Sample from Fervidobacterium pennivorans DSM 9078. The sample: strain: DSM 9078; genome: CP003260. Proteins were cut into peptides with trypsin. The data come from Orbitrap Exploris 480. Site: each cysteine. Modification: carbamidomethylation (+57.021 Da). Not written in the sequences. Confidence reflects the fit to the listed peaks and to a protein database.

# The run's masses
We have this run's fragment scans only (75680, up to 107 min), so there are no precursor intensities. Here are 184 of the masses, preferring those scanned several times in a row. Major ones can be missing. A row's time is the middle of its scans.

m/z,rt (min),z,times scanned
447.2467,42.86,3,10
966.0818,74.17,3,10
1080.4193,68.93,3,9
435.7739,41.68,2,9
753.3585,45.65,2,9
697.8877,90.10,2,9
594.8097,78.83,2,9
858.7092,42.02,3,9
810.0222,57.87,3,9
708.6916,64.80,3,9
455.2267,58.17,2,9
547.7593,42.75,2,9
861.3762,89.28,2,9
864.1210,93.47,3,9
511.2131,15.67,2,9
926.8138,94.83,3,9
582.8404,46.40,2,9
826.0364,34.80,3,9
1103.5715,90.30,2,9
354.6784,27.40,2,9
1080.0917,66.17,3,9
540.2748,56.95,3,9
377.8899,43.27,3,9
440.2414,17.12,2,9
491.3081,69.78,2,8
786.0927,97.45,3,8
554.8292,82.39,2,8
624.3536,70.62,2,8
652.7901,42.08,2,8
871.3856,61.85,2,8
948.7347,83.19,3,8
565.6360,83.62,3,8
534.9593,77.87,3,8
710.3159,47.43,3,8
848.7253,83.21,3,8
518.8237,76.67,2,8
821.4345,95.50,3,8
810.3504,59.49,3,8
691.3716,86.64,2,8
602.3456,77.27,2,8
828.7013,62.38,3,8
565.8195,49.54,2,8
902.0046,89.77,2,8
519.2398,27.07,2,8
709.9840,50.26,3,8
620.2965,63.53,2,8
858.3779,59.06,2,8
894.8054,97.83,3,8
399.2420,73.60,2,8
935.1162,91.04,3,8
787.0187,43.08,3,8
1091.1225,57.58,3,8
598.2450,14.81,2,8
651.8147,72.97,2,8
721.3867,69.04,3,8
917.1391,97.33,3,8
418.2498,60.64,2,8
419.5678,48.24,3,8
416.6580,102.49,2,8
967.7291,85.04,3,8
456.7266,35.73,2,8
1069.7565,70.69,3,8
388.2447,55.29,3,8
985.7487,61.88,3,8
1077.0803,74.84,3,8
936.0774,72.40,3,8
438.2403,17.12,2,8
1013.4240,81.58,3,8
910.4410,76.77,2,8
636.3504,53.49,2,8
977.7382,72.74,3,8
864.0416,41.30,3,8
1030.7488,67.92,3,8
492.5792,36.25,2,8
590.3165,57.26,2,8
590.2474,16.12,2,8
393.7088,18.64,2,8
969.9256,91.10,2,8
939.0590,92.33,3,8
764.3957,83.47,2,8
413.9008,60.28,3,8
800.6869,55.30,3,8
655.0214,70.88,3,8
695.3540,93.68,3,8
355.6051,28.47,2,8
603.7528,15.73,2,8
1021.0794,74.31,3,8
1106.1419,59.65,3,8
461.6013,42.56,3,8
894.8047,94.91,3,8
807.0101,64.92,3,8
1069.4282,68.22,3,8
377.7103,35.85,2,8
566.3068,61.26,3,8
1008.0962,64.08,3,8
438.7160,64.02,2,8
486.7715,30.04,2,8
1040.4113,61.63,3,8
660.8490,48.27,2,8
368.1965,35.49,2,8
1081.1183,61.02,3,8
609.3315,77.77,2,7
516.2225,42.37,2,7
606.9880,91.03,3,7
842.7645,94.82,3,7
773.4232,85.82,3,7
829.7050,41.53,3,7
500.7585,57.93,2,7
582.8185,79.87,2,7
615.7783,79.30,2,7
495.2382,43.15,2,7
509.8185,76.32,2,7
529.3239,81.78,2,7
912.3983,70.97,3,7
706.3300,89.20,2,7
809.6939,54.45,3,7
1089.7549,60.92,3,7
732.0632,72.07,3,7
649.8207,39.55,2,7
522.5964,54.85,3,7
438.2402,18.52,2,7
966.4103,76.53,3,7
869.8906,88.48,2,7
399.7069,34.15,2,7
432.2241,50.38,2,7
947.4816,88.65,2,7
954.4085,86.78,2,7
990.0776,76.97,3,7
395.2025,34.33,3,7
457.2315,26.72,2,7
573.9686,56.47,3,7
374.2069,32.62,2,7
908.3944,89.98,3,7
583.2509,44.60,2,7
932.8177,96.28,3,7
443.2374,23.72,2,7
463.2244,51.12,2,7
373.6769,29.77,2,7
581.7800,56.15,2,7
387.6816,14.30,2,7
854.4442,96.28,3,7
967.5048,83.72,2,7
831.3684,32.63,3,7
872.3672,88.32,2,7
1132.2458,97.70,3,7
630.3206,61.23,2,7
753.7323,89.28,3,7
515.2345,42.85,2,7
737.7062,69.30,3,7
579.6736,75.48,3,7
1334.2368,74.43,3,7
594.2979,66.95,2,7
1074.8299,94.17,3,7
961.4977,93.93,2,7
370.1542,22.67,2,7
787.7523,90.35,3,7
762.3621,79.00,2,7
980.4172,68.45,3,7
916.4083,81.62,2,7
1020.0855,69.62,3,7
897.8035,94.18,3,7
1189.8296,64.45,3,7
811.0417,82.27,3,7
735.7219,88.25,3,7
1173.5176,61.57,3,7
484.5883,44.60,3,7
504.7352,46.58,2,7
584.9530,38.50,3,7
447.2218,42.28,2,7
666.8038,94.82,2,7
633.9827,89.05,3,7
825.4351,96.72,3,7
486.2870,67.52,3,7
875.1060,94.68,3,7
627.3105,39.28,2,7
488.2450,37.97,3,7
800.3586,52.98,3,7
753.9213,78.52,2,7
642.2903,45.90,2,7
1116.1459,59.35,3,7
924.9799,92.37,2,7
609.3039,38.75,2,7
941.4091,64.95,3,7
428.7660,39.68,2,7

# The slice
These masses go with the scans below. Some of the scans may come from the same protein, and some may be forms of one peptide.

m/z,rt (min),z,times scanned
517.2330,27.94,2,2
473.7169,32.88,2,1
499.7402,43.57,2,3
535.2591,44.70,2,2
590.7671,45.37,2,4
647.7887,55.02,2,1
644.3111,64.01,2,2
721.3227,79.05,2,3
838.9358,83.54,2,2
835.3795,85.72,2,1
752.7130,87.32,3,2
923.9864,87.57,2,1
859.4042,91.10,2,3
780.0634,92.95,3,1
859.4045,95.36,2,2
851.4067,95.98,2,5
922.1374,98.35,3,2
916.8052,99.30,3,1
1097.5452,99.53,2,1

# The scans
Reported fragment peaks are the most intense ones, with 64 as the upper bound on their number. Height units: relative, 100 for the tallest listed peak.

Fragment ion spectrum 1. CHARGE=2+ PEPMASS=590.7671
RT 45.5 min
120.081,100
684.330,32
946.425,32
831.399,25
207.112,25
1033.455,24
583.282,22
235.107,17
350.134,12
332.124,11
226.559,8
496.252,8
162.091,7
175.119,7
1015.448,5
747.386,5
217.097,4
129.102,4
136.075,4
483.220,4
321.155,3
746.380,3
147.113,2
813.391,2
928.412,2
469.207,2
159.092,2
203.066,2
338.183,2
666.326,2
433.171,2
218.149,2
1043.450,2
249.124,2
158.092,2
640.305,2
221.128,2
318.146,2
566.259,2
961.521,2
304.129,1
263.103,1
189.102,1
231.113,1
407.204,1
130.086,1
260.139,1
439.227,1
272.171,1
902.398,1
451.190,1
Assigned peaks: y_1 +R at 175.12, y_2 +Y at 338.18, y_3 +T at 439.23, y_4 +G at 496.25, y_5 +S at 583.28, y_6 +T at 684.33, y_7 +F at 831.40, y_8 +D at 946.43, y_9 +S at 1033.46, b_2 +FS at 235.11, b_3 +D at 350.13, y_1-NH3 at 158.09, y_2-NH3 at 321.16, y_5-NH3 at 566.26, y_6-H2O at 666.33, y_7-H2O at 813.39, y_8-H2O at 928.41, y_9-H2O at 1015.45, b_2-H2O at 217.10, b_3-H2O at 332.12, a_2 at 207.11, internal SD at 203.07, internal FT-CO at 221.13, internal FT-H2O at 231.11, internal FT at 249.12, internal DF at 263.10, immonium F at 120.08, immonium Y at 136.08
Rank 1: FSDFTSGTYR
Posterior probability: 99%
Other contenders: none found
From: Uncharacterized protein (Ferpe_1343, H9UD27)

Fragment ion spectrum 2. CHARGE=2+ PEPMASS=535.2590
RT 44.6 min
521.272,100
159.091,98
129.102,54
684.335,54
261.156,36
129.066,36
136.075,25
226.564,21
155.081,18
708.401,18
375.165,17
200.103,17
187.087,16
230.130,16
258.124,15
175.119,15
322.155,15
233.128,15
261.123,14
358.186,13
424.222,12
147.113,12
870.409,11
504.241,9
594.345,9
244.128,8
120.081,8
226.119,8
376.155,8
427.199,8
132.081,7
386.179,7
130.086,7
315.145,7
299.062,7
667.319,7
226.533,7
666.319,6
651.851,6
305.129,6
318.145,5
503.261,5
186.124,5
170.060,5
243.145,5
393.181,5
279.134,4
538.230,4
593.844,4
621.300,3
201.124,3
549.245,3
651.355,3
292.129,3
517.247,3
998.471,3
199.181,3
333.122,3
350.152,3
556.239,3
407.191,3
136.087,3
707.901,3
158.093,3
Assigned peaks: y_1 +K at 147.11, y_2 +N at 261.16, y_3 +Y at 424.22, y_4 +P at 521.27, y_5 +Y at 684.34, y_6 +W at 870.41, y_8 +GA at 998.47, b_2 +AG at 129.07, b_3 +A at 200.10, b_4 +W at 386.18, b_5 +Y at 549.25, y_1-H2O at 129.10, y_1-NH3 at 130.09, y_2-H2O at 243.15, y_2-NH3 at 244.13, y_3-NH3 at 407.19, y_4-H2O at 503.26, y_4-NH3 at 504.24, y_6-NH3 2+ at 427.20, a_4 at 358.19, internal AW-CO at 230.13, internal YP-CO at 233.13, internal AW at 258.12, internal YP at 261.12, internal GAW at 315.15, internal WY-CO at 322.16, internal WY at 350.15, internal PYN at 375.17, internal YPYN at 538.23, immonium Y at 136.08, immonium W at 159.09
Rank 1: AGAWYPYNK
Posterior probability: 99%
Other contenders: none found
From: Uncharacterized protein (Ferpe_1343, H9UD27)

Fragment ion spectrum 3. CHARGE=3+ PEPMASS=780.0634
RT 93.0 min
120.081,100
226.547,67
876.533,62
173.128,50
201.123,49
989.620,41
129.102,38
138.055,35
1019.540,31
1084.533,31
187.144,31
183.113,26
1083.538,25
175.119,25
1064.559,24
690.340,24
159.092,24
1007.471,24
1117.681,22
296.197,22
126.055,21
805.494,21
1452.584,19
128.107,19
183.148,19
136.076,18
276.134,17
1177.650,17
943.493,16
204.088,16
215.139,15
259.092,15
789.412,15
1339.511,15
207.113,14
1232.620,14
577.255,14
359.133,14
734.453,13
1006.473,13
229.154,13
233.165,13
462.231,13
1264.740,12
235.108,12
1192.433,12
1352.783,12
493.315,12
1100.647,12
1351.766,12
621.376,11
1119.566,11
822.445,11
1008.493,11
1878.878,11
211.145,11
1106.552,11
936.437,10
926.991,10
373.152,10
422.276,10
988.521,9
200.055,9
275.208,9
Assigned peaks: y_1 +R at 175.12, y_4 +ATD at 462.23, y_5 +D at 577.26, y_6 +I at 690.34, y_7 +V at 789.41, y_8 +M[Oxidation] at 936.44, y_9 +A at 1007.47, y_10 +V at 1106.55, b_8 at 1006.47, b_9 +L at 1119.57, b_10 +L at 1232.62, b_2-NH3 at 211.15, immonium Y at 136.08, immonium W at 159.09
Rank 1: KVYEWGNELLVAM[Oxidation]VIDATDR
Posterior probability: 99%
Other contenders: none found
From: Uncharacterized protein (Ferpe_1343, H9UD27)

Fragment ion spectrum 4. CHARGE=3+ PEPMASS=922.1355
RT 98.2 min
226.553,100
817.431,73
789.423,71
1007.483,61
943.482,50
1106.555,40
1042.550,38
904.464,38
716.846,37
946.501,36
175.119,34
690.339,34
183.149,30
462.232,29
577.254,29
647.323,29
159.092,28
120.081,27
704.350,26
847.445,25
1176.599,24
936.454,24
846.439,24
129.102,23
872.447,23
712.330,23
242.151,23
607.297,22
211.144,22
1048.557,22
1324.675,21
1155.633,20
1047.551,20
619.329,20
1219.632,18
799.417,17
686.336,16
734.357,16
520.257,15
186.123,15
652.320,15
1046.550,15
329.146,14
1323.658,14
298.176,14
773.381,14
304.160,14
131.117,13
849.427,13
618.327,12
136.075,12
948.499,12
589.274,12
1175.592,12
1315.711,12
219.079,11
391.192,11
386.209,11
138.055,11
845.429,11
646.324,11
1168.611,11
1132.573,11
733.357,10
Against scan 3, this peptide measures about 426.22 Da heavier. The peaks in common include scan 3's y_1, y_4, y_5, y_6, y_7, y_8, y_9 and y_10.
Assigned peaks: y_1 +R at 175.12, y_3 +TD at 391.19, y_4 +A at 462.23, y_5 +D at 577.25, y_6 +I at 690.34, y_7 +V at 789.42, y_8 +M[Oxidation] at 936.45, y_9 +A at 1007.48, y_10 +V at 1106.56, y_11 +L at 1219.63, b_2 +LQ at 242.15, b_8 at 946.50, b_9 +W at 1132.57, b_11 2+ +GN at 652.32, b_12 2+ +E at 716.85, b_13 2+ +L at 773.38, y_7-H2O 2+ at 386.21, y_8-CH4SO at 872.45, y_9-CH4SO at 943.48, y_10-CH4SO at 1042.55, y_11-CH4SO at 1155.63, y_12-NH3 at 1315.71, immonium Y at 136.08, immonium W at 159.09
Rank 1: LQANKVYEWGNELLVAM[Oxidation]VIDATDR
Posterior probability: 99%
Other contenders: none found
From: Uncharacterized protein (Ferpe_1343, H9UD27)

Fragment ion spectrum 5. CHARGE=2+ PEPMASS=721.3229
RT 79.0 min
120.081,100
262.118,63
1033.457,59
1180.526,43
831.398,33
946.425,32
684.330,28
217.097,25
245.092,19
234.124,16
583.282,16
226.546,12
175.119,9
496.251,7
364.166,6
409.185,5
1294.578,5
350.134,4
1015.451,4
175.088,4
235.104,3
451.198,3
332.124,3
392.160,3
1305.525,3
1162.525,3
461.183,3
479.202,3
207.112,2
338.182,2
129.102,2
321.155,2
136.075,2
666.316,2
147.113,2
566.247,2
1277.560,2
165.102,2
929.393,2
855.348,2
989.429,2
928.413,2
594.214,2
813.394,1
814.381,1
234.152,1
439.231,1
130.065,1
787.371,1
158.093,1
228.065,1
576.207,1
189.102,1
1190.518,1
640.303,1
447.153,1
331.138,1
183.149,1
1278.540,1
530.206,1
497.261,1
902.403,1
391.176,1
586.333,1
Relative to scan 1, the neutral mass is about 261.11 Da heavier. The peaks in common include scan 1's y_2, y_3, y_4, y_5, y_6, y_7, y_8 and y_9.
Assigned peaks: y_1 +R at 175.12, y_2 +Y at 338.18, y_3 +T at 439.23, y_4 +G at 496.25, y_5 +S at 583.28, y_6 +T at 684.33, y_7 +F at 831.40, y_8 +D at 946.43, y_9 +S at 1033.46, y_10 +F at 1180.53, y_11 +N at 1294.58, b_2 +FN at 262.12, b_3 +F at 409.19, y_1-NH3 at 158.09, y_2-NH3 at 321.16, y_6-H2O at 666.32, y_7-H2O at 813.39, y_8-H2O at 928.41, y_8-NH3 at 929.39, y_9-H2O at 1015.45, y_10-H2O at 1162.53, b_2-NH3 at 245.09, b_3-H2O at 391.18, b_3-NH3 at 392.16, b_5-NH3 at 594.21, a_2 at 234.12, internal FSD-H2O at 332.12, internal FSD at 350.13, immonium F at 120.08, immonium Y at 136.08
Rank 1: FNFSDFTSGTYR
Posterior probability: 99%
Other contenders: none found
From: Uncharacterized protein (Ferpe_1343, H9UD27)

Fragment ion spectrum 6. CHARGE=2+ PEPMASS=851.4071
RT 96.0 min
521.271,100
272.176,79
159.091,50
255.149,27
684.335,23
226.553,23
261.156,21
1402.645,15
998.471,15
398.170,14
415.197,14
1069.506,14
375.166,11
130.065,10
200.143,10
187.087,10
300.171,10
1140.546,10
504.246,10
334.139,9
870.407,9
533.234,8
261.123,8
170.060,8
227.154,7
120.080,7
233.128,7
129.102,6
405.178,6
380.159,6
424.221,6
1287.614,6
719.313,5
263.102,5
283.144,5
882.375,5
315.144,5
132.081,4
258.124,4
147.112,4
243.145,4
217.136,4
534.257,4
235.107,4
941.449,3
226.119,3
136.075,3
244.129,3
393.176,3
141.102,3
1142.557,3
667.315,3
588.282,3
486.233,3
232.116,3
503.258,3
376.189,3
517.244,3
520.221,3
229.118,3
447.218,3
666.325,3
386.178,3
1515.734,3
Compared with scan 2, this peptide measures about 632.30 Da heavier. Recurring here: that scan's y_1, y_2, y_3, y_4, y_5, y_6 and y_8.
Assigned peaks: y_1 +K at 147.11, y_2 +N at 261.16, y_3 +Y at 424.22, y_4 +P at 521.27, y_5 +Y at 684.34, y_6 +W at 870.41, y_7 +A at 941.45, y_8 +G at 998.47, y_9 +A at 1069.51, y_10 +A at 1140.55, y_11 +F at 1287.61, y_12 +D at 1402.65, y_13 +I at 1515.73, b_2 +WI at 300.17, b_3 +D at 415.20, y_1-H2O at 129.10, y_2-H2O at 243.15, y_2-NH3 at 244.13, y_4-H2O at 503.26, y_4-NH3 at 504.25, a_2 at 272.18, internal ID at 229.12, internal YP-CO at 233.13, internal DF-CO at 235.11, internal AW at 258.12, internal YP at 261.12, internal DF at 263.10, internal GAW at 315.14, internal DFA at 334.14, internal PYN at 375.17, internal DFAA at 405.18, immonium F at 120.08, immonium Y at 136.08, immonium W at 159.09
Rank 1: WIDFAAGAWYPYNK
Posterior probability: 99%
Other contenders: none found
From: Uncharacterized protein (Ferpe_1343, H9UD27)

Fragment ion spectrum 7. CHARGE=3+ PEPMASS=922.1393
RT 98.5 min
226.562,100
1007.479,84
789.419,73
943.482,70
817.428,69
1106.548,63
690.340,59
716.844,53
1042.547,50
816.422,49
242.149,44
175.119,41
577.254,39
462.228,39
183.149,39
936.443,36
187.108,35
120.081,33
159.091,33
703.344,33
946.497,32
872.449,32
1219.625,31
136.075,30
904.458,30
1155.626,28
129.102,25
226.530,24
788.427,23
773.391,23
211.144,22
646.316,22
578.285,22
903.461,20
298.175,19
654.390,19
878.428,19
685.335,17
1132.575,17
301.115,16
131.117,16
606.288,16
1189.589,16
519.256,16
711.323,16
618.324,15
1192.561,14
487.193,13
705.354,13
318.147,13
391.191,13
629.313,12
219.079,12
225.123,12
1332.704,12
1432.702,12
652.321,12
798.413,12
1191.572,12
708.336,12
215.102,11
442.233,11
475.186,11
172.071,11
Same precursor as scan 4 and at about the same time. Shared peaks include that scan's y_4, y_5, y_6, y_7, y_8, y_9, y_10 and y_11.
Assigned peaks: y_1 +R at 175.12, y_3 +TD at 391.19, y_4 +A at 462.23, y_5 +D at 577.25, y_6 +I at 690.34, y_7 +V at 789.42, y_8 +M[Oxidation] at 936.44, y_9 +A at 1007.48, y_10 +V at 1106.55, y_11 +L at 1219.63, y_12 +L at 1332.70, b_2 +LQ at 242.15, b_6 at 654.39, b_8 +YE at 946.50, b_9 +W at 1132.58, b_10 +G at 1189.59, b_11 2+ +N at 652.32, b_12 +E at 1432.70, b_12 2+ at 716.84, b_13 2+ +L at 773.39, y_8-CH4SO at 872.45, y_9-CH4SO at 943.48, y_10-CH4SO at 1042.55, y_11-CH4SO at 1155.63, b_2-NH3 at 225.12, b_12-NH3 2+ at 708.34, internal GN at 172.07, internal AM[Oxidation] at 219.08, internal GNE at 301.12, internal VAM[Oxidation] at 318.15, internal EWGN at 487.19, immonium Y at 136.08, immonium W at 159.09
Rank 1: LQANKVYEWGNELLVAM[Oxidation]VIDATDR
Posterior probability: 99%
Other contenders: none found
From: Uncharacterized protein (Ferpe_1343, H9UD27)

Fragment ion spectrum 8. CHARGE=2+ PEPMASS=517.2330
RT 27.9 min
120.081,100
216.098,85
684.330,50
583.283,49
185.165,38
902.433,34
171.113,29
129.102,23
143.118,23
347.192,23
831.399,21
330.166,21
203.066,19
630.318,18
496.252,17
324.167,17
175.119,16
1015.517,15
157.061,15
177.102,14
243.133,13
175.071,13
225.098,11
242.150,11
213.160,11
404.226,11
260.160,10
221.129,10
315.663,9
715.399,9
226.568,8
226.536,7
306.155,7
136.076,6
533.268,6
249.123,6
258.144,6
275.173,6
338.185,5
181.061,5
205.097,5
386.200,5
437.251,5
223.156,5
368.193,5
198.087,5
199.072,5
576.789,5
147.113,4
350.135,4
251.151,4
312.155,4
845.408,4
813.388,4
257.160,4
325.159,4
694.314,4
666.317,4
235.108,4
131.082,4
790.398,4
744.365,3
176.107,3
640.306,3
Compared with scan 1, this peptide measures about 147.07 Da lighter. Shared peaks include that scan's y_1, y_2, y_4, y_5, y_6 and y_7. Shifted by that mass: that scan's b_3 to 203.07 (b_2 here).
Assigned peaks: y_1 +R at 175.12, y_2 +Y at 338.19, y_4 +GT at 496.25, y_5 +S at 583.28, y_6 +T at 684.33, y_7 +F at 831.40, b_2 +SD at 203.07, b_3 +F at 350.14, y_6-H2O at 666.32, y_7-H2O at 813.39, a_2 at 175.07, immonium F at 120.08, immonium Y at 136.08
Rank 1: SDFTSGTYR
Posterior probability: 99%
Other contenders: none found
From: Uncharacterized protein (Ferpe_1343, H9UD27)

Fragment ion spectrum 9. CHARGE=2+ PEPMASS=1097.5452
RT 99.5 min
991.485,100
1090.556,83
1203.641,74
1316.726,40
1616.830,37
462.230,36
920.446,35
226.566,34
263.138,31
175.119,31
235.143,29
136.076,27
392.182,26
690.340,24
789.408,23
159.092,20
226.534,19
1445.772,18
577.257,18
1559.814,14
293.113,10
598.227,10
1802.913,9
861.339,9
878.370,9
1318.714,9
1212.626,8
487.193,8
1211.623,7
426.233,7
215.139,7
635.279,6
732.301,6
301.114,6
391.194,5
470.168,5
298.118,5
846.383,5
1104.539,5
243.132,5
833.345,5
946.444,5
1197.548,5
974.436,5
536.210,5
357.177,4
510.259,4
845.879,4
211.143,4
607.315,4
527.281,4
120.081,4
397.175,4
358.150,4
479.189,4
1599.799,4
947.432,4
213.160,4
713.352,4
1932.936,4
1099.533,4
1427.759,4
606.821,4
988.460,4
Against scan 3, this peptide measures about 144.09 Da lighter. Recurring here: scan 3's y_1, y_4, y_5, y_6 and y_7.
Assigned peaks: y_1 +R at 175.12, y_3 +TD at 391.19, y_4 +A at 462.23, y_5 +D at 577.26, y_6 +I at 690.34, y_7 +V at 789.41, y_8 +M at 920.45, y_9 +A at 991.49, y_10 +V at 1090.56, y_11 +L at 1203.64, y_12 +L at 1316.73, y_13 +E at 1445.77, y_14 +N at 1559.81, y_15 +G at 1616.83, y_16 +W at 1802.91, b_2 +VY at 263.14, b_3 +E at 392.18, b_5 +WG at 635.28, b_7 +NE at 878.37, b_9 +LL at 1104.54, y_13-H2O at 1427.76, b_6-NH3 at 732.30, b_7-NH3 at 861.34, b_8-NH3 at 974.44, a_2 at 235.14, internal LV at 213.16, internal EL-CO at 215.14, internal EL at 243.13, internal YE at 293.11, internal GNE at 301.11, internal NEL at 357.18, internal WGN at 358.15, internal YEW at 479.19, internal EWGN at 487.19, internal YEWG at 536.21, immonium Y at 136.08, immonium W at 159.09
Rank 1: VYEWGNELLVAMVIDATDR
Posterior probability: 99%
Other contenders: none found
From: Uncharacterized protein (Ferpe_1343, H9UD27)

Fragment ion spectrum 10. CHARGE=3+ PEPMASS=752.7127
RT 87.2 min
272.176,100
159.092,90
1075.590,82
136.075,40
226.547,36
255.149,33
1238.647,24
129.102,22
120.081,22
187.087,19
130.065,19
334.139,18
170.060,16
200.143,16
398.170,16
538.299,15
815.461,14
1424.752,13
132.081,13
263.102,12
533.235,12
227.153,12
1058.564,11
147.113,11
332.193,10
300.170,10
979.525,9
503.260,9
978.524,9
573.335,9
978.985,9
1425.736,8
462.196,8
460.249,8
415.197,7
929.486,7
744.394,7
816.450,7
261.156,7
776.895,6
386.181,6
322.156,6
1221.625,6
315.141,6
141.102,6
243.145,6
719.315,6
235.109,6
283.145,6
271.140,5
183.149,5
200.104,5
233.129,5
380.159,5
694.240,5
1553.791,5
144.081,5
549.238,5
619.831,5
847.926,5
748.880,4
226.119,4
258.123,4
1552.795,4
Against scan 6, this peptide measures about 554.32 Da heavier. Shared peaks include scan 6's b_2, b_3, y_1 and y_2. Shifted by that mass: that scan's y_3 to 978.52 (y_8 here), y_4 to 1075.59 (y_9 here), y_5 to 1238.65 (y_10 here), y_6 to 1424.75 (y_11 here), y_8 to 1552.80 (y_13 here).
Assigned peaks: y_1 +K at 147.11, y_2 +N at 261.16, y_3 +A at 332.19, y_4 +Q at 460.25, y_5 +L at 573.34, y_7 +NK at 815.46, y_8 +Y at 978.52, y_9 +P at 1075.59, y_9 2+ at 538.30, y_10 +Y at 1238.65, y_10 2+ at 619.83, y_11 +W at 1424.75, y_13 +GA at 1552.80, y_13 2+ at 776.90, y_15 2+ +AA at 847.93, y_17 2+ +DF at 978.99, b_2 +WI at 300.17, b_3 +D at 415.20, y_1-H2O at 129.10, y_2-H2O at 243.15, y_9-NH3 at 1058.56, y_10-NH3 at 1221.63, a_2 at 272.18, internal QA at 200.10, internal DF-CO at 235.11, internal AW at 258.12, internal DF at 263.10, internal AAGA at 271.14, internal DFA at 334.14, internal AGAW at 386.18, internal PYNK at 503.26, immonium F at 120.08, immonium Y at 136.08, immonium W at 159.09, y_8 iso1 at 979.53, y_13 iso1 at 1553.79
Rank 1: WIDFAAGAWYPYNKLQANK
Posterior probability: 99%
Other contenders: none found
From: Uncharacterized protein (Ferpe_1343, H9UD27)

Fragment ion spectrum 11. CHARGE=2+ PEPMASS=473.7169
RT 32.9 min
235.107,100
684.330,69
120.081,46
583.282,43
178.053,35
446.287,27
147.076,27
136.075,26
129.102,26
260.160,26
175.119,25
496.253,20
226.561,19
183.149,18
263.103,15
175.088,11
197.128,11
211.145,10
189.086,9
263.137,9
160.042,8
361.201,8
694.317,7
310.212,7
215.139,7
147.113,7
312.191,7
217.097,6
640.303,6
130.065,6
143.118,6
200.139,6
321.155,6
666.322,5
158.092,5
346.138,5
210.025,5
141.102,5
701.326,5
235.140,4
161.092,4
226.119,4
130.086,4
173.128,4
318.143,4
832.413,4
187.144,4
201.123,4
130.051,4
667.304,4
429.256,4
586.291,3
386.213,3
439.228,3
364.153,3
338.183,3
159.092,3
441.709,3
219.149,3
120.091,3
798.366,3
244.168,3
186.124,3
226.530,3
Relative to scan 8, the neutral mass is about 87.03 Da lighter. Recurring here: scan 8's y_1, y_2, y_4, y_5 and y_6. Shifted by that mass: that scan's b_3 to 263.10 (b_2 here).
Assigned peaks: y_1 +R at 175.12, y_2 +Y at 338.18, y_3 +T at 439.23, y_4 +G at 496.25, y_5 +S at 583.28, y_6 +T at 684.33, b_2 +DF at 263.10, b_3 +T at 364.15, y_1-NH3 at 158.09, y_2-NH3 at 321.16, y_6-H2O at 666.32, y_6-NH3 at 667.30, b_3-H2O at 346.14, a_2 at 235.11, internal TS-CO at 161.09, internal TS at 189.09, immonium F at 120.08, immonium Y at 136.08
Rank 1: DFTSGTYR
Posterior probability: 99%
Other contenders: none found
From: Uncharacterized protein (Ferpe_1343, H9UD27)

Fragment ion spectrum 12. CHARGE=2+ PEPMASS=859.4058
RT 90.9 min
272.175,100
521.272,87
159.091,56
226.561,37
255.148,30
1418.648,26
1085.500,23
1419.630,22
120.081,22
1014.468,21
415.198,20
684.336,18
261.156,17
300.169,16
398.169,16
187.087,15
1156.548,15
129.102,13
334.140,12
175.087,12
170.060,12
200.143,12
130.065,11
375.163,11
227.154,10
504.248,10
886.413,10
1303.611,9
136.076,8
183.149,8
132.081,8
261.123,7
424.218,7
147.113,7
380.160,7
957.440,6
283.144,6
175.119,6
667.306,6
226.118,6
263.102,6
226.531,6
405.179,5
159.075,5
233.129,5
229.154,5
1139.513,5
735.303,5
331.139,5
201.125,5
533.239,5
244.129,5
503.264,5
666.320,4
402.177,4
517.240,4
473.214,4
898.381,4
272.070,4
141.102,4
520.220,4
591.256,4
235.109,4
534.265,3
Against scan 6, the neutral mass is about 16.00 Da heavier. Recurring here: scan 6's b_2, b_3, y_1, y_2, y_3, y_4 and y_5. Shifted by that mass: scan 6's y_6 to 886.41, y_7 to 957.44, y_8 to 1014.47, y_9 to 1085.50, y_10 to 1156.55.
Assigned peaks: y_1 +K at 147.11, y_2 +N at 261.16, y_3 +Y at 424.22, y_4 +P at 521.27, y_5 +Y at 684.34, y_6 +W[Oxidation] at 886.41, y_7 +A at 957.44, y_8 +G at 1014.47, y_9 +A at 1085.50, y_10 +A at 1156.55, y_11 +F at 1303.61, y_12 +D at 1418.65, b_2 +WI at 300.17, b_3 +D at 415.20, y_1-H2O at 129.10, y_2-NH3 at 244.13, y_4-H2O at 503.26, y_4-NH3 at 504.25, y_5-NH3 at 667.31, y_10-NH3 at 1139.51, a_2 at 272.18, internal YP-CO at 233.13, internal DF-CO at 235.11, internal YP at 261.12, internal DF at 263.10, internal GAW[Oxidation] at 331.14, internal DFA at 334.14, internal AGAW[Oxidation] at 402.18, internal DFAA at 405.18, immonium F at 120.08, immonium Y at 136.08, immonium W at 159.09
Rank 1: WIDFAAGAW[Oxidation]YPYNK
Posterior probability: 90%
Other contenders: none found
From: Uncharacterized protein (Ferpe_1343, H9UD27)

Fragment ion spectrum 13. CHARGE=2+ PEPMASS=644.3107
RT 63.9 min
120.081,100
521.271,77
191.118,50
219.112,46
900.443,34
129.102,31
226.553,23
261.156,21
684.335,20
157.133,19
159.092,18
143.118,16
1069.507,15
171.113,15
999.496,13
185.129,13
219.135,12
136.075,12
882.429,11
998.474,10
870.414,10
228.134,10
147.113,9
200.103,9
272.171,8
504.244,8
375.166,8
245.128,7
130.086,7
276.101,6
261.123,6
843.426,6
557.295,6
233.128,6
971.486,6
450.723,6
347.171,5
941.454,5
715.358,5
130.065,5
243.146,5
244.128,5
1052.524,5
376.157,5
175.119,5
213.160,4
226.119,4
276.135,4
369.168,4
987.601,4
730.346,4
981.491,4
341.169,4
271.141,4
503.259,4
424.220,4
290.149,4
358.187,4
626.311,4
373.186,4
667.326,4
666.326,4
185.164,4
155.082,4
Relative to scan 2, the neutral mass is about 218.10 Da heavier. The peaks in common include scan 2's y_1, y_2, y_3, y_4, y_5, y_6 and y_8. Shifted by that mass: that scan's b_2 to 347.17 (b_4 here).
Assigned peaks: y_1 +K at 147.11, y_2 +N at 261.16, y_3 +Y at 424.22, y_4 +P at 521.27, y_5 +Y at 684.34, y_6 +W at 870.41, y_7 +A at 941.45, y_8 +G at 998.47, y_9 +A at 1069.51, b_2 +FA at 219.11, b_3 +A at 290.15, b_4 +G at 347.17, y_1-H2O at 129.10, y_1-NH3 at 130.09, y_2-H2O at 243.15, y_2-NH3 at 244.13, y_4-H2O at 503.26, y_4-NH3 at 504.24, a_2 at 191.12, internal AAG at 200.10, internal YP-CO at 233.13, internal YP at 261.12, internal AAGA at 271.14, internal PYN at 375.17, immonium F at 120.08, immonium Y at 136.08, immonium W at 159.09
Rank 1: FAAGAWYPYNK
Posterior probability: 99%
Other contenders: none found
From: Uncharacterized protein (Ferpe_1343, H9UD27)

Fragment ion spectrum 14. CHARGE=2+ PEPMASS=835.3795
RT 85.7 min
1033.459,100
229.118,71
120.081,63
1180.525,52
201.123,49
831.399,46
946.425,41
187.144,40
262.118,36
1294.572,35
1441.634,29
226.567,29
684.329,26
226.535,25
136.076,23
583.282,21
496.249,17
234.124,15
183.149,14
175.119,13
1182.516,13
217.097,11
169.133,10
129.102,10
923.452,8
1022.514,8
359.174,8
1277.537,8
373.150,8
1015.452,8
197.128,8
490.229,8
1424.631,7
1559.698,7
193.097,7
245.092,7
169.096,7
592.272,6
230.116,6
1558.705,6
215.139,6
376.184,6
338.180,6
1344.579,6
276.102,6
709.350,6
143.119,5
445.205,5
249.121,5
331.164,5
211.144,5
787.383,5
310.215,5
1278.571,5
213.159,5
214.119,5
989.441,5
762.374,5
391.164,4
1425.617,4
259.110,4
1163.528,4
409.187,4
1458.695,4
Relative to scan 5, the neutral mass is about 228.11 Da heavier. Recurring here: that scan's y_4, y_5, y_6, y_7, y_8, y_9, y_10 and y_11. Moved by the same mass: that scan's b_2 to 490.23 (b_4 here).
Assigned peaks: y_1 +R at 175.12, y_2 +Y at 338.18, y_4 +GT at 496.25, y_5 +S at 583.28, y_6 +T at 684.33, y_7 +F at 831.40, y_8 +D at 946.43, y_9 +S at 1033.46, y_10 +F at 1180.53, y_11 +N at 1294.57, y_12 +F at 1441.63, b_2 +VE at 229.12, b_3 +F at 376.18, b_4 +N at 490.23, y_9-H2O at 1015.45, y_11-NH3 at 1277.54, a_2 at 201.12, internal FN-CO at 234.12, internal FT at 249.12, internal FN at 262.12, internal EFN-H2O at 373.15, internal EFN at 391.16, internal FNF at 409.19, immonium F at 120.08, immonium Y at 136.08
Rank 1: VEFNFSDFTSGTYR
Posterior probability: 99%
Other contenders: none found
From: Uncharacterized protein (Ferpe_1343, H9UD27)

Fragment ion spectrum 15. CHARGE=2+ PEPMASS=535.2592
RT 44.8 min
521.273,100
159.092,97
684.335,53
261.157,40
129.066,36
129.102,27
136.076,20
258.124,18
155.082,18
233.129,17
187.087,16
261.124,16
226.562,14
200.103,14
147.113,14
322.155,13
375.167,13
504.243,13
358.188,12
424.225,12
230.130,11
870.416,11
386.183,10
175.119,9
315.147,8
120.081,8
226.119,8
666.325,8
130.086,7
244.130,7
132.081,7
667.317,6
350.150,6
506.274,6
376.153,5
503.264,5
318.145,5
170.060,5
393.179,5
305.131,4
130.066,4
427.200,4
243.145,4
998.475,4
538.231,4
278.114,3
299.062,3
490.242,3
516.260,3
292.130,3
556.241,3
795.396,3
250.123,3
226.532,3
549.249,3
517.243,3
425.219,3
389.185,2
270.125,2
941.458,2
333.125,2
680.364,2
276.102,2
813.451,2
Same precursor as scan 2 and at about the same time. The peaks in common include that scan's b_5, y_1, y_2, y_3, y_4, y_5, y_6 and y_8.
Assigned peaks: y_1 +K at 147.11, y_2 +N at 261.16, y_3 +Y at 424.23, y_4 +P at 521.27, y_5 +Y at 684.34, y_6 +W at 870.42, y_7 +A at 941.46, y_8 +G at 998.48, b_2 +AG at 129.07, b_3 +A at 200.10, b_4 +W at 386.18, b_5 +Y at 549.25, y_1-H2O at 129.10, y_1-NH3 at 130.09, y_2-H2O at 243.15, y_2-NH3 at 244.13, y_4-H2O at 503.26, y_4-NH3 at 504.24, y_6-NH3 2+ at 427.20, a_4 at 358.19, internal AW-CO at 230.13, internal YP-CO at 233.13, internal AW at 258.12, internal YP at 261.12, internal YN at 278.11, internal GAW at 315.15, internal WY-CO at 322.16, internal WY at 350.15, internal PYN at 375.17, internal YPYN at 538.23, immonium Y at 136.08, immonium W at 159.09
Rank 1: AGAWYPYNK
Posterior probability: 99%
Other contenders: none found
From: Uncharacterized protein (Ferpe_1343, H9UD27)

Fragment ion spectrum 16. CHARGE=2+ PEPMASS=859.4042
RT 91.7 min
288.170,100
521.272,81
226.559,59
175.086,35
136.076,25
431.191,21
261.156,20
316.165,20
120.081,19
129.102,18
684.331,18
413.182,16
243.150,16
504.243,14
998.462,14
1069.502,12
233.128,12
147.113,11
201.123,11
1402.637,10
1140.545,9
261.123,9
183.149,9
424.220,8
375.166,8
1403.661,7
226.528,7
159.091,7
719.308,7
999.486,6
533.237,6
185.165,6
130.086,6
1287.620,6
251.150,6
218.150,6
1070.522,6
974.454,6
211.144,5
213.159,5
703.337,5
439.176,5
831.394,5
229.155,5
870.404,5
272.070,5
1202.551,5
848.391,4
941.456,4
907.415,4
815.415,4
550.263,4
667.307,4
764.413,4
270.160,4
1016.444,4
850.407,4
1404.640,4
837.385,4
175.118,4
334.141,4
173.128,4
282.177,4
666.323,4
Same precursor as scan 12. A modification may sit on another residue here, which would move the fragments between the two sites. Shared peaks include that scan's y_1, y_2, y_3, y_4 and y_5.
Assigned peaks: y_1 +K at 147.11, y_2 +N at 261.16, y_3 +Y at 424.22, y_4 +P at 521.27, y_5 +Y at 684.33, y_6 +W at 870.40, y_7 +A at 941.46, y_8 +G at 998.46, y_9 +A at 1069.50, y_10 +A at 1140.55, y_11 +F at 1287.62, y_12 +D at 1402.64, b_2 +W[Oxidation]I at 316.17, b_3 +D at 431.19, b_8 at 848.39, y_1-H2O at 129.10, y_1-NH3 at 130.09, y_4-NH3 at 504.24, y_5-NH3 at 667.31, b_3-H2O at 413.18, a_1 at 175.09, a_2 at 288.17, p-H2O 2+ at 850.41, internal YP-CO at 233.13, internal YP at 261.12, internal DFA at 334.14, internal PYN at 375.17, immonium F at 120.08, immonium Y at 136.08, immonium W at 159.09
Rank 1: W[Oxidation]IDFAAGAWYPYNK
Posterior probability: 75%
Other contenders: none found
From: Uncharacterized protein (Ferpe_1343, H9UD27), if the peptide is right

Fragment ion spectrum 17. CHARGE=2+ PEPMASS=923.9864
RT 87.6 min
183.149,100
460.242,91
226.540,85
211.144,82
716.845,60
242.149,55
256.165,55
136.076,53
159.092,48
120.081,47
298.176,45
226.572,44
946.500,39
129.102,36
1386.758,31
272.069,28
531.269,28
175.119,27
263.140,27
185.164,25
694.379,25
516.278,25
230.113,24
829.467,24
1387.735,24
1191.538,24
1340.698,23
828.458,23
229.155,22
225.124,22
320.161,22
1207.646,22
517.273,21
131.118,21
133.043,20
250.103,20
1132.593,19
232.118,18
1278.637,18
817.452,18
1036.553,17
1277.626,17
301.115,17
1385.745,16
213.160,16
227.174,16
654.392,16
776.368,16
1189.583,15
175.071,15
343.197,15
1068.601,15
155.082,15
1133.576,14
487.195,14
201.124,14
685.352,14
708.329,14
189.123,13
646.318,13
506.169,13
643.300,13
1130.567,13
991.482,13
Against scan 4, this peptide measures about 917.43 Da lighter. Recurring here: that scan's b_2, b_8, b_9 and b_12 2+. Shifted by that mass: that scan's y_10 to 189.12 (y_2 here).
Assigned peaks: y_2 +VA at 189.12, b_2 +LQ at 242.15, b_6 at 654.39, b_7 +Y at 817.45, b_8 +E at 946.50, b_9 +W at 1132.59, b_10 +G at 1189.58, b_12 2+ +NE at 716.85, b_2-NH3 at 225.12, b_12-NH3 2+ at 708.33, internal GNE at 301.12, internal EWGN at 487.20, immonium Y at 136.08, immonium W at 159.09
Rank 1: LQANKVYEWGNELLVA
Posterior probability: 99%
Other contenders: none found
From: Uncharacterized protein (Ferpe_1343, H9UD27)

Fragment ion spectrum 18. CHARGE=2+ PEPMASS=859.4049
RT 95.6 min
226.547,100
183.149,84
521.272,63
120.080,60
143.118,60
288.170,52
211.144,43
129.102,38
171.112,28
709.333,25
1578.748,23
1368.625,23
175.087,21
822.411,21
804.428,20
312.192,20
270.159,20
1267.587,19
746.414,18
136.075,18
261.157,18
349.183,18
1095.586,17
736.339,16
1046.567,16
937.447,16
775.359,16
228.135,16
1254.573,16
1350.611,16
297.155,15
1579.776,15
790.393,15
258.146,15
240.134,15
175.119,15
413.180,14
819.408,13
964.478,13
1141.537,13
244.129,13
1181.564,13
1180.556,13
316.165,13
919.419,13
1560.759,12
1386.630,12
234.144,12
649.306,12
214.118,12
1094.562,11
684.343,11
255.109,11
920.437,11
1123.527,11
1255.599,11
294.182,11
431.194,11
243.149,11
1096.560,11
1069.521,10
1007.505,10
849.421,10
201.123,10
Assigned peaks: y_2 +NK at 261.16, y_4 +PY at 521.27, y_5 +Y at 684.34, y_9 at 1069.52, b_2 +W[Oxidation]I at 316.17, b_3 +D at 431.19, b_5 +FA at 649.31, y_1-H2O at 129.10, y_2-NH3 at 244.13, y_10-NH3 at 1123.53, b_3-H2O at 413.18, a_1 at 175.09, a_2 at 288.17, immonium F at 120.08, immonium Y at 136.08
Rank 1: W[Oxidation]IDFAAGAWYPYNK
Posterior probability: 40%
Other contenders: none found
From: Uncharacterized protein (Ferpe_1343, H9UD27), if the peptide is right

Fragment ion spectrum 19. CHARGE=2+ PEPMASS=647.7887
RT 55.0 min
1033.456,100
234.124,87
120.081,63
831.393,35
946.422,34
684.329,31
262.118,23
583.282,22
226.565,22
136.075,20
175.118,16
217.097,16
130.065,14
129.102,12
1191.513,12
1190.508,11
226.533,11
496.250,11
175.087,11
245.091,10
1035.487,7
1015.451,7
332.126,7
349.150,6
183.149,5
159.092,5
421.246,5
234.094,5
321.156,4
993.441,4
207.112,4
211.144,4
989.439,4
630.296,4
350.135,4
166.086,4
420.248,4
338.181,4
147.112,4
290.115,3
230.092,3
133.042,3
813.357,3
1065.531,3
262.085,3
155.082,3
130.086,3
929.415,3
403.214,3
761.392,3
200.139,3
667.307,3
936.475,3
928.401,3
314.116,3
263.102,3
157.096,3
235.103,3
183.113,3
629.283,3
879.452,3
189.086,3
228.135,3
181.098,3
Relative to scan 1, this peptide measures about 114.04 Da heavier. The peaks in common include that scan's y_1, y_2, y_4, y_5, y_6, y_7, y_8 and y_9. Moved by the same mass: scan 1's b_2 to 349.15 (b_3 here).
Assigned peaks: y_1 +R at 175.12, y_2 +Y at 338.18, y_4 +GT at 496.25, y_5 +S at 583.28, y_6 +T at 684.33, y_7 +F at 831.39, y_8 +D at 946.42, y_9 +S at 1033.46, b_2 +NF at 262.12, b_3 +S at 349.15, y_6-NH3 at 667.31, y_9-H2O at 1015.45, b_2-NH3 at 245.09, b_3-NH3 at 332.13, a_2 at 234.12, a_3 at 321.16, internal TS at 189.09, internal DF at 263.10, internal FSD at 350.14, immonium F at 120.08, immonium Y at 136.08
Rank 1: NFSDFTSGTYR
Posterior probability: 99%
Other contenders: none found
From: Uncharacterized protein (Ferpe_1343, H9UD27)

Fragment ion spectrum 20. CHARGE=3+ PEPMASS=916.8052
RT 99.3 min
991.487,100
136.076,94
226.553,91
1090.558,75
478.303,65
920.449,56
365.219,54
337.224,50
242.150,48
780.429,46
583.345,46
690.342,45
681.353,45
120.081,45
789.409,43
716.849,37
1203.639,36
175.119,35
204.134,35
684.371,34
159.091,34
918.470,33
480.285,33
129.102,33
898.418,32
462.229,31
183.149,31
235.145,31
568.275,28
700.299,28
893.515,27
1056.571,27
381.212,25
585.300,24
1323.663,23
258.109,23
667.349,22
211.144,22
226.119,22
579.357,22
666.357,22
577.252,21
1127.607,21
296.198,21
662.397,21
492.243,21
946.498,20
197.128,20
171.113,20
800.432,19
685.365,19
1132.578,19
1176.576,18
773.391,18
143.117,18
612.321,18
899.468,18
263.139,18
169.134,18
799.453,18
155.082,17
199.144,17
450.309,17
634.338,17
Relative to scan 4, this peptide measures about 15.99 Da lighter. Recurring here: that scan's b_9, b_12 2+, b_13 2+, y_1, y_4, y_5, y_6 and y_7. Shifted by that mass: that scan's y_8 to 920.45, y_9 to 991.49, y_10 to 1090.56, y_11 to 1203.64.
Assigned peaks: y_1 +R at 175.12, y_4 +ATD at 462.23, y_5 +D at 577.25, y_6 +I at 690.34, y_7 +V at 789.41, y_8 +M at 920.45, y_9 +A at 991.49, y_10 +V at 1090.56, y_11 +L at 1203.64, b_2 +LQ at 242.15, b_8 at 946.50, b_9 +W at 1132.58, b_12 2+ +GNE at 716.85, b_13 2+ +L at 773.39, b_7-H2O at 799.45, b_7-NH3 at 800.43, immonium Y at 136.08, immonium W at 159.09
Rank 1: LQANKVYEWGNELLVAMVIDATDR
Posterior probability: 99%
Other contenders: none found
From: Uncharacterized protein (Ferpe_1343, H9UD27)

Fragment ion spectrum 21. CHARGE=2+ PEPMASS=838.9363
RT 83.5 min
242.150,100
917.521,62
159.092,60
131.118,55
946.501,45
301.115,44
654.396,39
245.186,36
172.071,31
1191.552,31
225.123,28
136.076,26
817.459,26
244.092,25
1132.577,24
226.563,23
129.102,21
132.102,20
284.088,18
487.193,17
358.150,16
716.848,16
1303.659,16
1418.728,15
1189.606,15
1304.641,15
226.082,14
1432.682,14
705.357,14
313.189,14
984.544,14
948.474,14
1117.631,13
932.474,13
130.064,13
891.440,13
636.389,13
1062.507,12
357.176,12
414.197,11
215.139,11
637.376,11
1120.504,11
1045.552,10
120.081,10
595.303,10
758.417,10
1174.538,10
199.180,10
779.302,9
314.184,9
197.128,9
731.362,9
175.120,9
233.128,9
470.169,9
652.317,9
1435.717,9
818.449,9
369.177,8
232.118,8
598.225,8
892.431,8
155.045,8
Relative to scan 17, the neutral mass is about 170.10 Da lighter. Shared peaks include scan 17's b_2, b_6, b_7, b_8, b_9, b_10 and b_12 2+.
Assigned peaks: y_1 +L at 132.10, y_2 +L at 245.19, y_6 at 731.36, y_12 at 1435.72, b_2 +LQ at 242.15, b_3 +A at 313.19, b_6 +NKV at 654.40, b_7 +Y at 817.46, b_8 +E at 946.50, b_9 +W at 1132.58, b_10 +G at 1189.61, b_10 2+ at 595.30, b_11 +N at 1303.66, b_11 2+ at 652.32, b_12 +E at 1432.68, b_12 2+ at 716.85, b_2-NH3 at 225.12, b_6-H2O at 636.39, b_6-NH3 at 637.38, internal GN at 172.07, internal NE-H2O at 226.08, internal NE at 244.09, internal GNE at 301.12, internal ANK at 314.18, internal NEL at 357.18, internal WGN at 358.15, internal GNEL at 414.20, internal EWGN at 487.19, immonium Y at 136.08, immonium W at 159.09
Rank 1: LQANKVYEWGNELL
Posterior probability: 99%
Other contenders: none found
From: Uncharacterized protein (Ferpe_1343, H9UD27)

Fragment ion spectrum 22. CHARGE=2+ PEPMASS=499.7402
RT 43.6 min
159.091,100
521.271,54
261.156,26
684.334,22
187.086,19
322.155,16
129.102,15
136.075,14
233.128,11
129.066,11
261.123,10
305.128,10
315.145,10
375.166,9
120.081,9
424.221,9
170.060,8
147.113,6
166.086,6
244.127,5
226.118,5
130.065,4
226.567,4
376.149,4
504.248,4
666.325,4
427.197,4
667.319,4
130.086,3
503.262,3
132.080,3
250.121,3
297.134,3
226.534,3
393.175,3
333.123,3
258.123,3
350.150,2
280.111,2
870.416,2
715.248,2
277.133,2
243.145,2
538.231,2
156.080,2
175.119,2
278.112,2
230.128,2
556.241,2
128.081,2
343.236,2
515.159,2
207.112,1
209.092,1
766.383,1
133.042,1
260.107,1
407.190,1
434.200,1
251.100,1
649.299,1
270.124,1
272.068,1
Against scan 2, the neutral mass is about 71.04 Da lighter. Recurring here: that scan's y_1, y_2, y_3, y_4, y_5 and y_6. Moved by the same mass: scan 2's b_3 to 129.07 (b_2 here), b_4 to 315.15 (b_3 here).
Assigned peaks: y_1 +K at 147.11, y_2 +N at 261.16, y_3 +Y at 424.22, y_4 +P at 521.27, y_5 +Y at 684.33, y_6 +W at 870.42, b_2 +GA at 129.07, b_3 +W at 315.15, y_1-H2O at 129.10, y_1-NH3 at 130.09, y_2-H2O at 243.15, y_2-NH3 at 244.13, y_3-NH3 at 407.19, y_4-H2O at 503.26, y_4-NH3 at 504.25, y_6-NH3 2+ at 427.20, b_3-H2O at 297.13, internal AW-CO at 230.13, internal YP-CO at 233.13, internal YN-CO at 250.12, internal AW at 258.12, internal YP at 261.12, internal YN at 278.11, internal WY-CO at 322.16, internal WY at 350.15, internal PYN at 375.17, internal YPYN at 538.23, immonium Y at 136.08, immonium W at 159.09
Rank 1: GAWYPYNK
Posterior probability: 99%
Other contenders: none found
From: Uncharacterized protein (Ferpe_1343, H9UD27)

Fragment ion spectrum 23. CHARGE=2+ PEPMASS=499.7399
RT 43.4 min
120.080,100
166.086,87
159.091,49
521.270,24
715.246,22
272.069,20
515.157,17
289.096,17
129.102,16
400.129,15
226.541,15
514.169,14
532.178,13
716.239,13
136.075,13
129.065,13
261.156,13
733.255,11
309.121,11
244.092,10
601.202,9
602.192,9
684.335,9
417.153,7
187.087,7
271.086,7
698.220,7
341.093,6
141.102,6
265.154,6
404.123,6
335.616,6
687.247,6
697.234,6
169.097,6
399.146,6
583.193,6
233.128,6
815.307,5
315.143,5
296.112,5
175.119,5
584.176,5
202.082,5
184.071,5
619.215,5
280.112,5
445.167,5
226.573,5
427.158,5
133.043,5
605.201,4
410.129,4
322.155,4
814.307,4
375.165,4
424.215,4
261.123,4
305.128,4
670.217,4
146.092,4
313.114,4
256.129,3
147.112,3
The same precursor as scan 22 and at about the same time. Shared peaks include that scan's b_2, b_3, y_1, y_2, y_3, y_4 and y_5.
Assigned peaks: y_1 +K at 147.11, y_2 +N at 261.16, y_3 +Y at 424.22, y_4 +P at 521.27, y_5 +Y at 684.34, b_2 +GA at 129.07, b_3 +W at 315.14, y_1-H2O at 129.10, immonium Y at 136.08, immonium W at 159.09
Rank 1: GAWYPYNK
Posterior probability: 85%
Other contenders: none found
From: Uncharacterized protein (Ferpe_1343, H9UD27)

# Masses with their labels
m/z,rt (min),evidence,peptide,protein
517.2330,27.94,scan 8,SDFTSGTYR,Uncharacterized protein (H9UD27)
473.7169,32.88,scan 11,DFTSGTYR,Uncharacterized protein (H9UD27)
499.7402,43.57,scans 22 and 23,GAWYPYNK,Uncharacterized protein (H9UD27)
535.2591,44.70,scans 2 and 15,AGAWYPYNK,Uncharacterized protein (H9UD27)
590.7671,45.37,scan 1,FSDFTSGTYR,Uncharacterized protein (H9UD27)
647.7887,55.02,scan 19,NFSDFTSGTYR,Uncharacterized protein (H9UD27)
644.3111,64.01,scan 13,FAAGAWYPYNK,Uncharacterized protein (H9UD27)
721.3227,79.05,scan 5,FNFSDFTSGTYR,Uncharacterized protein (H9UD27)
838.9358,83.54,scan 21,LQANKVYEWGNELL,Uncharacterized protein (H9UD27)
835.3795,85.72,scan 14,VEFNFSDFTSGTYR,Uncharacterized protein (H9UD27)
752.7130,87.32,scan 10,WIDFAAGAWYPYNKLQANK,Uncharacterized protein (H9UD27)
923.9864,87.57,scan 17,LQANKVYEWGNELLVA,Uncharacterized protein (H9UD27)
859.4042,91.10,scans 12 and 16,WIDFAAGAW[Oxidation]YPYNK,Uncharacterized protein (H9UD27)
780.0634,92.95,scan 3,KVYEWGNELLVAM[Oxidation]VIDATDR,Uncharacterized protein (H9UD27)
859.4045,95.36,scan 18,W[Oxidation]IDFAAGAWYPYNK (only a guess),"Uncharacterized protein (H9UD27), if the peptide is right"
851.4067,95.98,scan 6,WIDFAAGAWYPYNK,Uncharacterized protein (H9UD27)
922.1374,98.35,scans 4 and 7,LQANKVYEWGNELLVAM[Oxidation]VIDATDR,Uncharacterized protein (H9UD27)
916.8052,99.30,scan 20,LQANKVYEWGNELLVAMVIDATDR,Uncharacterized protein (H9UD27)
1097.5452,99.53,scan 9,VYEWGNELLVAMVIDATDR,Uncharacterized protein (H9UD27)

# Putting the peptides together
- Scans 1, 2, 3, 4, 5, 6, 7, 8, 9, 10, 11, 12, 13, 14, 15, 17, 19, 20, 21, 22 and 23: 16 peptides of Uncharacterized protein (Ferpe_1343, H9UD27). These scans cover residues 721-772 of its 804 residues. Scans 16 and 18 may belong here too.